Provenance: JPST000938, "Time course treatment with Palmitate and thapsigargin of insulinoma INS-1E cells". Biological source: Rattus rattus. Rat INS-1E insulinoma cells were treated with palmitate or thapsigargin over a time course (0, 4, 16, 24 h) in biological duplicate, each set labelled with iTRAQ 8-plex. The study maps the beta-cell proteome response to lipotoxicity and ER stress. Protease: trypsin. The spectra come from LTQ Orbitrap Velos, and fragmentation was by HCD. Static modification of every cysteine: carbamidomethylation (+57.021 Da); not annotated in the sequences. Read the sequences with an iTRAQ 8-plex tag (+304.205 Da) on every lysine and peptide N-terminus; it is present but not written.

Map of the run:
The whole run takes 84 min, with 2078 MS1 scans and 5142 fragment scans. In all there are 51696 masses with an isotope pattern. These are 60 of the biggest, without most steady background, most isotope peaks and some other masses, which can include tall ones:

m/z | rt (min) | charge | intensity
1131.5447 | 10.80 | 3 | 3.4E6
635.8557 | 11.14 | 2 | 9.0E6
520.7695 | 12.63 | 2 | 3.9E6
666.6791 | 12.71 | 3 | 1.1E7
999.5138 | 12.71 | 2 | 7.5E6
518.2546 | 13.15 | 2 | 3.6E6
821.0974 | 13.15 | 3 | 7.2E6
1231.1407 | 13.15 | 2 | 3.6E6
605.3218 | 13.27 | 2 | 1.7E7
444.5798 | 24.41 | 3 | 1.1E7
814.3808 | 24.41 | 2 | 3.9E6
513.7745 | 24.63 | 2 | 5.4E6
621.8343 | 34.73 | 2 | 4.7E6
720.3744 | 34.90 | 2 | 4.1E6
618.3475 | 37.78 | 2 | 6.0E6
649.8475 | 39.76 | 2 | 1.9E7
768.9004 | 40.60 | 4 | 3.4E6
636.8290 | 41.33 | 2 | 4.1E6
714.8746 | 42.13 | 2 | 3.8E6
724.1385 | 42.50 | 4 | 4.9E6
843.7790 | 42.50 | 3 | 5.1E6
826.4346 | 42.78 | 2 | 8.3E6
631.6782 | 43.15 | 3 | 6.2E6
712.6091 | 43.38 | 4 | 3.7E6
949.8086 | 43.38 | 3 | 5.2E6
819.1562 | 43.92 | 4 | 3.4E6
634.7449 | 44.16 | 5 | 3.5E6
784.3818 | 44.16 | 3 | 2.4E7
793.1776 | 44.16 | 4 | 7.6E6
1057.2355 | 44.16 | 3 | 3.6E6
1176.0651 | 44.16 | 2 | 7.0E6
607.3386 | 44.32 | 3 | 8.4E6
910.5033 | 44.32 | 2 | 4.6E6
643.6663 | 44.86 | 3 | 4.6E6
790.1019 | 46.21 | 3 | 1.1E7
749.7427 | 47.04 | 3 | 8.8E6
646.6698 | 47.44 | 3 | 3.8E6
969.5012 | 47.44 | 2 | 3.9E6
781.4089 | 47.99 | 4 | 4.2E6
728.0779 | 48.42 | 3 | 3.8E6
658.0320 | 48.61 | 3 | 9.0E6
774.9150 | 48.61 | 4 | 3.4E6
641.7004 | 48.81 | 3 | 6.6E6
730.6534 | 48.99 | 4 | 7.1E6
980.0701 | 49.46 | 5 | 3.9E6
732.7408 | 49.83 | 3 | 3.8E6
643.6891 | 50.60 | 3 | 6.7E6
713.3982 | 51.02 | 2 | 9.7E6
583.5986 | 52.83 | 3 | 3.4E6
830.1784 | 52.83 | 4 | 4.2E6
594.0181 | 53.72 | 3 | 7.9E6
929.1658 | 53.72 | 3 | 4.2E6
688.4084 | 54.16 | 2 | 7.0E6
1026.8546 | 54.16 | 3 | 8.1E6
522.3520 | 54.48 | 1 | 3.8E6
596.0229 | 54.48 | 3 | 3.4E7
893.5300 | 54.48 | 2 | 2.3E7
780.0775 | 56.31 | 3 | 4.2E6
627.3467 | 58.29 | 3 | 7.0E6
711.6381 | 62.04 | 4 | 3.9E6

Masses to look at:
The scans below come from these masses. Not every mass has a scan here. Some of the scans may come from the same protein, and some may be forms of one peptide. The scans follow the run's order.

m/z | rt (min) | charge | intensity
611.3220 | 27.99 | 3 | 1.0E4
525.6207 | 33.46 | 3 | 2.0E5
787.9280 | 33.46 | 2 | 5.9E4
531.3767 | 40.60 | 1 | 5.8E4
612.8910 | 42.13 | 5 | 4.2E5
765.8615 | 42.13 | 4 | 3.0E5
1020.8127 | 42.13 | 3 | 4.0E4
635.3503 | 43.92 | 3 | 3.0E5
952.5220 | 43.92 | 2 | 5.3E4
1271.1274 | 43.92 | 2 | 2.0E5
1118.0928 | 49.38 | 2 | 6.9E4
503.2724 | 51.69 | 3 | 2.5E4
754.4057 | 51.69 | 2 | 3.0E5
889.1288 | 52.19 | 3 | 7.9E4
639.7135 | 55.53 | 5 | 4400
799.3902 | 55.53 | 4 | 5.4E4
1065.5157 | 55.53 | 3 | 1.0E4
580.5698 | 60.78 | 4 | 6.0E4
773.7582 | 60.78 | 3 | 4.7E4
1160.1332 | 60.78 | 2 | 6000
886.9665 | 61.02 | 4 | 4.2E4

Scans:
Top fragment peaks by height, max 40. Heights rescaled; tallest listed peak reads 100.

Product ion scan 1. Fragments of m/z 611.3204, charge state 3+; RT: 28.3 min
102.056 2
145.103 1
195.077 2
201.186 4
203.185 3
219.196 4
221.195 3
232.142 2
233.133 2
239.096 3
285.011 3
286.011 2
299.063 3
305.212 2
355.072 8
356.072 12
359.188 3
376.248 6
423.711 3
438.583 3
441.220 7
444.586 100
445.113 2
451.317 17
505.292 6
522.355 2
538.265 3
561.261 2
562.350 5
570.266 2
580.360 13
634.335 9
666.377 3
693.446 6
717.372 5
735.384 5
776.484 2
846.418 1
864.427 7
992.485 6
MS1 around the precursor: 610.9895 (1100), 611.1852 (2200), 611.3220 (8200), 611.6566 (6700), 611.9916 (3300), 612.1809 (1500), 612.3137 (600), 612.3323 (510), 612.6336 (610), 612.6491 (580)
Peptide matches:
* AEETEQM(+15.99)IEK [firm, 99%]
Source protein: Vesicle amine transport 1-like (Vat1l, M0R3N4, Rattus norvegicus)
Peaks accounted for: 102.056 (imm E), 305.212 (intact tag), 376.248 (b1), 451.317 (y1), 505.292 (b2), 562.350 (y2-H2O), 580.360 (y2), 634.335 (b3), 693.446 (y3), 717.372 (b4-H2O), 735.384 (b4), 776.484 (y4-CH4SO), 846.418 (b5-H2O), 864.427 (b5), 992.485 (b6)

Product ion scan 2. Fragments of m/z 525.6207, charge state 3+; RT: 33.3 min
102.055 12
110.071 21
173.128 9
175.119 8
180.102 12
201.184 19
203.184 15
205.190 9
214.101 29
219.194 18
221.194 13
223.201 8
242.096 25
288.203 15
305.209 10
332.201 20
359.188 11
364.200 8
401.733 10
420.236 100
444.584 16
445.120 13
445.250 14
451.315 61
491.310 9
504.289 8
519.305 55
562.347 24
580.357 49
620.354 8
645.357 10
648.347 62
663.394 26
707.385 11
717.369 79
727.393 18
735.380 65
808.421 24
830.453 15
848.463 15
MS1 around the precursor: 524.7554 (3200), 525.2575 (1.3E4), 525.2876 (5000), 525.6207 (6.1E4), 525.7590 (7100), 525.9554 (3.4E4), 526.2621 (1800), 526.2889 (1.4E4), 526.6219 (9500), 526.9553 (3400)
Peptide matches:
* DVESLM(+15.99)EK [firm, 99%]
Source protein: Coiled-coil domain-containing protein 91 (Ccdc91, Q6AY97, Rattus norvegicus)
Peaks accounted for: 102.055 (imm E), 305.209 (intact tag), 332.201 (y3-CH4SO^2), 364.200 (y3^2), 420.236 (b1), 451.315 (y1), 491.310 (a2), 504.289 (precursor-CH4SO^3), 519.305 (b2), 562.347 (y2-H2O), 580.357 (y2), 620.354 (a3), 648.347 (b3), 663.394 (y3-CH4SO), 707.385 (a4), 717.369 (b4-H2O), 727.393 (y3), 735.380 (b4), 830.453 (b5-H2O), 848.463 (b5)

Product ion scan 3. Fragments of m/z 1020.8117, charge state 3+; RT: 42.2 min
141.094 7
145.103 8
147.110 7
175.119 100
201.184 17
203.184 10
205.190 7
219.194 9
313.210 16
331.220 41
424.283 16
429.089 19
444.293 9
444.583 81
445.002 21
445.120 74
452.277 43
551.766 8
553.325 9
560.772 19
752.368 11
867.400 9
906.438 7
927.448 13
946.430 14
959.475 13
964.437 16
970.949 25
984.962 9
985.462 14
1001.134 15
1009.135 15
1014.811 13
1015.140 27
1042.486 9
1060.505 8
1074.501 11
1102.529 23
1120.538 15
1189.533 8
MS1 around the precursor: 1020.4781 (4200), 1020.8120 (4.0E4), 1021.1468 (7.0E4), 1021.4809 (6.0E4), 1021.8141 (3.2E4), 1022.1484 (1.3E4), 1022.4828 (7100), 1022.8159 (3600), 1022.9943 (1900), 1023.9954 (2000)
Peptide matches:
* FTGSFDDDTELHRDPYGEEVDRR [good, 90%]
Source protein: Protein transport protein sec16 (Sec16a, A0A8I5ZTA3, Rattus norvegicus)
Peaks accounted for: 175.119 (y1), 313.210 (y2-H2O), 331.220 (y2), 424.283 (a1), 452.277 (b1), 551.766 (y9-H2O^2), 553.325 (b2), 560.772 (y9^2), 927.448 (y15-H2O^2), 959.475 (b6), 970.949 (b14^2), 984.962 (y16-H2O^2), 985.462 (y16-NH3^2), 1014.811 (precursor-H2O^3), 1015.140 (precursor-NH3^3), 1074.501 (b7), 1102.529 (y9-H2O), 1120.538 (y9), 1189.533 (b8)

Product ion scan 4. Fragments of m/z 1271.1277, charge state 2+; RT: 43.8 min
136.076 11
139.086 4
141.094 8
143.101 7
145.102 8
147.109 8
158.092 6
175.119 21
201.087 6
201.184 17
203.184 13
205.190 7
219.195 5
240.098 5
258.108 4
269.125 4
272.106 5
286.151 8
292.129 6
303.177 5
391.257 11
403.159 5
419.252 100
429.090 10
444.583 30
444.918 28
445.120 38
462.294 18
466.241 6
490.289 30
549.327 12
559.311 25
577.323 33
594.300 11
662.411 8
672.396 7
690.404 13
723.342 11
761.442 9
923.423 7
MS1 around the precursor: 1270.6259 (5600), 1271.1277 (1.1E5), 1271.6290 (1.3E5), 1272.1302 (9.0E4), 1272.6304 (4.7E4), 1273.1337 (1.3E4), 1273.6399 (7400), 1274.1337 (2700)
Peptide matches:
* NASLASSNNDLQVAEEQYQR [firm, 99%]
Source protein: Golgin A3 (Golga3, D3ZLD5, Rattus norvegicus)
Peaks accounted for: 136.076 (imm Y), 158.092 (y1-NH3), 175.119 (y1), 201.087 (int(AE)), 240.098 (int(EQ-H2O)), 258.108 (int(EQ)), 286.151 (y2-NH3), 292.129 (int(QY)), 303.177 (y2), 391.257 (a1), 403.159 (int(SSNN)), 419.252 (b1), 462.294 (a2), 466.241 (y3), 490.289 (b2), 549.327 (a3), 559.311 (b3-H2O), 577.323 (b3), 594.300 (y4), 662.411 (a4), 672.396 (b4-H2O), 690.404 (b4), 723.342 (y5), 761.442 (b5), 923.423 (y7)

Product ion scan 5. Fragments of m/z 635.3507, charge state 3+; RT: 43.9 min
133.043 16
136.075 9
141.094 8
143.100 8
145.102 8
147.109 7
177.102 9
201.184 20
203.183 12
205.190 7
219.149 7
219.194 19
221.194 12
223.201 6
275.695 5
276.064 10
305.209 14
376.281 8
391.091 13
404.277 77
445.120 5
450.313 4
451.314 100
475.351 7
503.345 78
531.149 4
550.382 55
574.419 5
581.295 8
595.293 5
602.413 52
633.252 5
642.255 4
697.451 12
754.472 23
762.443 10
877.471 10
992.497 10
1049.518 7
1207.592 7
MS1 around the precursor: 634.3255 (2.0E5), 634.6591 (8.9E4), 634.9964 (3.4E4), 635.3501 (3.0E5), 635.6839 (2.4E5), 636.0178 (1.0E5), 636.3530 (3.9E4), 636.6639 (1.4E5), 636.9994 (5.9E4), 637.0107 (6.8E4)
Peptide matches:
* VVVCDN(+0.98)GTGFVK [firm, 99%]
Source protein: Actin-related protein 2 (Actr2, Q5M7U6, Rattus norvegicus)
Peaks accounted for: 133.043 (imm C(cam)), 275.695 (y2^2), 276.064 (int(CD)), 305.209 (intact tag), 376.281 (a1), 391.091 (int(CDN(+0.98))), 404.277 (b1), 451.314 (y1), 475.351 (a2), 503.345 (b2), 550.382 (y2), 574.419 (a3), 602.413 (b3), 697.451 (y3), 754.472 (y4), 762.443 (b4), 877.471 (b5), 992.497 (b6), 1049.518 (b7), 1207.592 (b9)

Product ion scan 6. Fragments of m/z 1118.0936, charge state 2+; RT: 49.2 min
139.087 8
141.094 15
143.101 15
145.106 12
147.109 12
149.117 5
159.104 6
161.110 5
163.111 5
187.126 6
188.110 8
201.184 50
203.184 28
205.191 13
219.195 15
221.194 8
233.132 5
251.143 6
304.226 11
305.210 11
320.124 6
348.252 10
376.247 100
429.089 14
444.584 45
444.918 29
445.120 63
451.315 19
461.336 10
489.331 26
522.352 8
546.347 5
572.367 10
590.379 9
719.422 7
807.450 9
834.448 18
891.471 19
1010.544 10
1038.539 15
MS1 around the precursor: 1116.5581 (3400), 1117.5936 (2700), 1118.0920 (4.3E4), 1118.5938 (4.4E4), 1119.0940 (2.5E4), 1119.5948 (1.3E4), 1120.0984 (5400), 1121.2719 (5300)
Peptide matches: unassigned

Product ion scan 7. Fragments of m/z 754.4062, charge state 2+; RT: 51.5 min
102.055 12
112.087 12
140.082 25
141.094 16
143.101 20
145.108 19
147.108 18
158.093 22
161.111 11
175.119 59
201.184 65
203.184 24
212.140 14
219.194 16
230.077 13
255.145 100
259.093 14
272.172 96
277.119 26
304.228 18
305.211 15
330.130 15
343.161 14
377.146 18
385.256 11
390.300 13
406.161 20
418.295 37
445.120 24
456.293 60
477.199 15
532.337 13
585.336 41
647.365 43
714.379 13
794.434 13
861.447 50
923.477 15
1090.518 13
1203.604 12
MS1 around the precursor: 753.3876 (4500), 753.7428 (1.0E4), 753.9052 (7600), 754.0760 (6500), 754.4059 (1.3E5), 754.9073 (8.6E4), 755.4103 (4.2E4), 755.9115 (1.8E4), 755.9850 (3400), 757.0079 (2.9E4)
Peptide matches:
* INDFEEAIPR [firm, 99%]
Source protein: Protein wntless homolog (Wls, Q6P689, Rattus norvegicus)
Peaks accounted for: 102.055 (imm E), 112.087 (imm R-NH3), 158.093 (y1-NH3), 175.119 (y1), 230.077 (int(ND)), 255.145 (y2-NH3), 259.093 (int(EE)), 272.172 (y2), 277.119 (int(FE)), 305.211 (intact tag), 330.130 (int(EEA)), 377.146 (int(NDF)), 385.256 (y3), 390.300 (a1), 406.161 (int(FEE)), 418.295 (b1), 456.293 (y4), 477.199 (int(FEEA)), 532.337 (b2), 585.336 (y5), 647.365 (b3), 714.379 (y6), 794.434 (b4), 861.447 (y7), 923.477 (b5), 1090.518 (y9)

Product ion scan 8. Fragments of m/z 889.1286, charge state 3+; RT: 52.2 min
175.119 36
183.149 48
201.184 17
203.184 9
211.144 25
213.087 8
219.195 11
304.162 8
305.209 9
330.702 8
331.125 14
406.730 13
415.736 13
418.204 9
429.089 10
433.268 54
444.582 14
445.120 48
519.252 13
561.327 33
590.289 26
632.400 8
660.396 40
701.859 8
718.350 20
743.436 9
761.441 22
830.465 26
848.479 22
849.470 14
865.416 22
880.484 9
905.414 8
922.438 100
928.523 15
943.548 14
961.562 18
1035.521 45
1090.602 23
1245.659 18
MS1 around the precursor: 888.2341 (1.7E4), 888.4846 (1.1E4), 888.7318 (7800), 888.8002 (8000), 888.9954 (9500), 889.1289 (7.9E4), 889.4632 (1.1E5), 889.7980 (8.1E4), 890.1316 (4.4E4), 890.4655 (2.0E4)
Peptide matches:
* QQVTSLETNDPILGFQATNER [firm, 99%]
Source protein: NudC domain-containing protein 1 (Nudcd1, A0A9K3Y8F7, Rattus norvegicus)
Peaks accounted for: 175.119 (y1), 183.149 (int(PI-CO)), 211.144 (int(PI)), 213.087 (int(DP)), 304.162 (y2), 305.209 (intact tag), 331.125 (int(TND)), 418.204 (y3), 433.268 (b1), 519.252 (y4), 561.327 (b2), 590.289 (y5), 632.400 (a3), 660.396 (b3), 718.350 (y6), 743.436 (b4-H2O), 761.441 (b4), 830.465 (b5-H2O), 848.479 (b5), 849.470 (b5+i), 865.416 (y7), 905.414 (y8-NH3), 922.438 (y8), 943.548 (b6-H2O), 961.562 (b6), 1035.521 (y9), 1090.602 (b7), 1245.659 (y11)

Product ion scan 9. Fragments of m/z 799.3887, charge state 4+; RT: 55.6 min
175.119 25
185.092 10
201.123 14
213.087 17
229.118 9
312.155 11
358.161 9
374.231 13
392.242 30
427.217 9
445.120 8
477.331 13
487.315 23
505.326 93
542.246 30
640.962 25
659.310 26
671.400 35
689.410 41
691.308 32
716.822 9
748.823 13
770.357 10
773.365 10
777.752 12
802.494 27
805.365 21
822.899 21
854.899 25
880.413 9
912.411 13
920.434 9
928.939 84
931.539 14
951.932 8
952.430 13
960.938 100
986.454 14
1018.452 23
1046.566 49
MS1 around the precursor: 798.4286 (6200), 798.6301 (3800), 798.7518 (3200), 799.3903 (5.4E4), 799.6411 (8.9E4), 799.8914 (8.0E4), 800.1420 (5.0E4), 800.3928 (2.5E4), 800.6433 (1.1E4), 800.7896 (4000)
Peptide matches:
* SLPSLEDIDPDVLDSM(+15.99)HSLGCFRDR [firm, 99%]
Source protein: Serine/threonine-protein kinase BRSK2 (Brsk2, D3ZML2, Rattus norvegicus)
Peaks accounted for: 175.119 (y1), 185.092 (int(PS)), 201.123 (int(SL)), 213.087 (int(DP)), 229.118 (int(DI)), 312.155 (int(PDV)), 358.161 (int(LED)), 392.242 (b1), 427.217 (int(PSLE)), 477.331 (a2), 487.315 (b2-H2O), 505.326 (b2), 542.246 (int(PSLED)), 640.962 (y16^3), 659.310 (y11-CH4SO^2), 671.400 (b4-H2O), 689.410 (b4), 691.308 (y11^2), 716.822 (y12-CH4SO^2), 748.823 (y12^2), 773.365 (y13-CH4SO^2), 802.494 (b5), 805.365 (y13^2), 822.899 (y14-CH4SO^2), 854.899 (y14^2), 880.413 (y15-CH4SO^2), 912.411 (y15^2), 928.939 (y16-CH4SO^2), 931.539 (b6), 951.932 (y16-H2O^2), 952.430 (y16-NH3^2), 960.938 (y16^2), 986.454 (y17-CH4SO^2), 1018.452 (y17^2), 1046.566 (b7)

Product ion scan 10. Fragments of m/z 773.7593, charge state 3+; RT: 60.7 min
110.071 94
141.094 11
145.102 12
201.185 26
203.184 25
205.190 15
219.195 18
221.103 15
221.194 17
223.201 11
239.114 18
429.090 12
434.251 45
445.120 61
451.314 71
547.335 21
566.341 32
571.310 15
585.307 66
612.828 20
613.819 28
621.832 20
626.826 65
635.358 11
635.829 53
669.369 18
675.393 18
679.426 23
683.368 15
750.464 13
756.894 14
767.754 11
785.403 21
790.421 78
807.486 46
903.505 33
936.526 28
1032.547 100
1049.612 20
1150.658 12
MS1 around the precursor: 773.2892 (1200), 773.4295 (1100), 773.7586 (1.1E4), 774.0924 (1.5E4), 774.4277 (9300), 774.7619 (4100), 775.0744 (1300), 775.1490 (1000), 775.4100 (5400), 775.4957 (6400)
Peptide matches:
* ELQDLEHTLEGALDK [firm, 99%]
Source protein: Gasdermin A (Gsdma, D3ZA32, Rattus norvegicus)
Peaks accounted for: 110.071 (imm H), 221.103 (int(HT-H2O)), 239.114 (int(HT)), 434.251 (b1), 451.314 (y1), 547.335 (b2), 566.341 (y2), 585.307 (b7^2), 626.826 (b8-H2O^2), 635.358 (y9-H2O^2), 635.829 (b8^2), 675.393 (b3), 679.426 (y3), 683.368 (b9-H2O^2), 750.464 (y4), 756.894 (b10^2), 767.754 (precursor-H2O^3), 785.403 (b11^2), 790.421 (b4), 807.486 (y5), 903.505 (b5), 936.526 (y6), 1032.547 (b6), 1049.612 (y7), 1150.658 (y8)

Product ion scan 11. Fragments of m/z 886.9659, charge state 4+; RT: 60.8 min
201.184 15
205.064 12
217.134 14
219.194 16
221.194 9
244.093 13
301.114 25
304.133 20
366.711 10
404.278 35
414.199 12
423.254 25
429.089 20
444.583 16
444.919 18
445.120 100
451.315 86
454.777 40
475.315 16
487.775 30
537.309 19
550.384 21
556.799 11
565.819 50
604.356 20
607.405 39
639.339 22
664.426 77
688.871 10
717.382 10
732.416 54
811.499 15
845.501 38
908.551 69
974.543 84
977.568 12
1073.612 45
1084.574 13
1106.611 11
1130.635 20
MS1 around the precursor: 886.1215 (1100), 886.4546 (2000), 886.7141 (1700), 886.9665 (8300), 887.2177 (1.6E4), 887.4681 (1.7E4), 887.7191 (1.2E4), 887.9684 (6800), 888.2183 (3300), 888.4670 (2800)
Peptide matches: no peptide assigned

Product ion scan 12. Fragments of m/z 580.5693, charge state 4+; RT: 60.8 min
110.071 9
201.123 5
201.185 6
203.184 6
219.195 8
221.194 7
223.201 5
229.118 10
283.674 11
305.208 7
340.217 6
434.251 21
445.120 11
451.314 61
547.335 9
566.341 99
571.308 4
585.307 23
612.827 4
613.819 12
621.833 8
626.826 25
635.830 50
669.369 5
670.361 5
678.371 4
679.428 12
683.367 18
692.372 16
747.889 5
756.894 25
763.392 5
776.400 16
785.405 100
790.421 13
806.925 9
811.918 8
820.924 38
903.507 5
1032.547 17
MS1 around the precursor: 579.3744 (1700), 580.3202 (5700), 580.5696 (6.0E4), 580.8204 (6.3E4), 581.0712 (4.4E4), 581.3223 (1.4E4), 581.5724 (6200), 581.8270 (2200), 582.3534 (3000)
The same neutral mass as scan 10, in a different charge state and at about the same time. Recurring here: that scan's b6, b7^2, b8^2, b10^2, b11^2, y1, y2 and y3.
Peptide matches:
* ELQDLEHTLEGALDK [firm, 99%]
Source protein: Gasdermin A (Gsdma, D3ZA32, Rattus norvegicus)
Peaks accounted for: 110.071 (imm H), 201.123 (int(DL-CO)), 229.118 (int(DL)), 283.674 (y2^2), 305.208 (intact tag), 340.217 (y3^2), 434.251 (b1), 451.314 (y1), 547.335 (b2), 566.341 (y2), 585.307 (b7^2), 626.826 (b8-H2O^2), 635.830 (b8^2), 679.428 (y3), 683.367 (b9-H2O^2), 692.372 (b9^2), 747.889 (b10-H2O^2), 756.894 (b10^2), 776.400 (b11-H2O^2), 785.405 (b11^2), 790.421 (b4), 811.918 (b12-H2O^2), 820.924 (b12^2), 903.507 (b5), 1032.547 (b6)

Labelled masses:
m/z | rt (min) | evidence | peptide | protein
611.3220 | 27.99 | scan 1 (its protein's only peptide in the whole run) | AEETEQM(+15.99)IEK | Vat1l (rests on one peptide)
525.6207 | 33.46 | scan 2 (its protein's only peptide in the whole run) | DVESLM(+15.99)EK | Ccdc91 (rests on one peptide)
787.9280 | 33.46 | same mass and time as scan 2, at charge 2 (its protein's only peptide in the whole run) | DVESLM(+15.99)EK | Ccdc91 (rests on one peptide)
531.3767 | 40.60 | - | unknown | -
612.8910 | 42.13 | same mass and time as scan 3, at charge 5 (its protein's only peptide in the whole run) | FTGSFDDDTELHRDPYGEEVDRR | Sec16a (rests on one peptide)
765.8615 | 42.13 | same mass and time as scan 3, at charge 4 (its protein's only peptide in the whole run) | FTGSFDDDTELHRDPYGEEVDRR | Sec16a (rests on one peptide)
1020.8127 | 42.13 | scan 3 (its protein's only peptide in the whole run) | FTGSFDDDTELHRDPYGEEVDRR | Sec16a (rests on one peptide)
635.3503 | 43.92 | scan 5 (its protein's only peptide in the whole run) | VVVCDN(+0.98)GTGFVK | Actr2 (rests on one peptide)
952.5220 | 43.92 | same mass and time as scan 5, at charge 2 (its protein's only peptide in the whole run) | VVVCDN(+0.98)GTGFVK | Actr2 (rests on one peptide)
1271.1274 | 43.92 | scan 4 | NASLASSNNDLQVAEEQYQR | Golga3
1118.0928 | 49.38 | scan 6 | unknown | -
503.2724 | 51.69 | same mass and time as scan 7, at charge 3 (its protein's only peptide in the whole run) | INDFEEAIPR | Wls (rests on one peptide)
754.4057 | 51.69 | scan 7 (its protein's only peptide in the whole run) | INDFEEAIPR | Wls (rests on one peptide)
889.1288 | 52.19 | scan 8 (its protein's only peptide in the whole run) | QQVTSLETNDPILGFQATNER | Nudcd1 (rests on one peptide)
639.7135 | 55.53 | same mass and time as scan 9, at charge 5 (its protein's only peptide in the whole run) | SLPSLEDIDPDVLDSM(+15.99)HSLGCFRDR | Brsk2 (rests on one peptide)
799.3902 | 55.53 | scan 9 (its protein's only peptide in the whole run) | SLPSLEDIDPDVLDSM(+15.99)HSLGCFRDR | Brsk2 (rests on one peptide)
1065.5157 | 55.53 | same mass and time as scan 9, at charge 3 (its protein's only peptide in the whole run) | SLPSLEDIDPDVLDSM(+15.99)HSLGCFRDR | Brsk2 (rests on one peptide)
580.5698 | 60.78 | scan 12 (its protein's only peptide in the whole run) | ELQDLEHTLEGALDK | Gsdma (rests on one peptide)
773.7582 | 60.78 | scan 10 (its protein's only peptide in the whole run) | ELQDLEHTLEGALDK | Gsdma (rests on one peptide)
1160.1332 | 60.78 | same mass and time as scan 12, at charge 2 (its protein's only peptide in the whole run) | ELQDLEHTLEGALDK | Gsdma (rests on one peptide)
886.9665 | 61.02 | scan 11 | unknown | -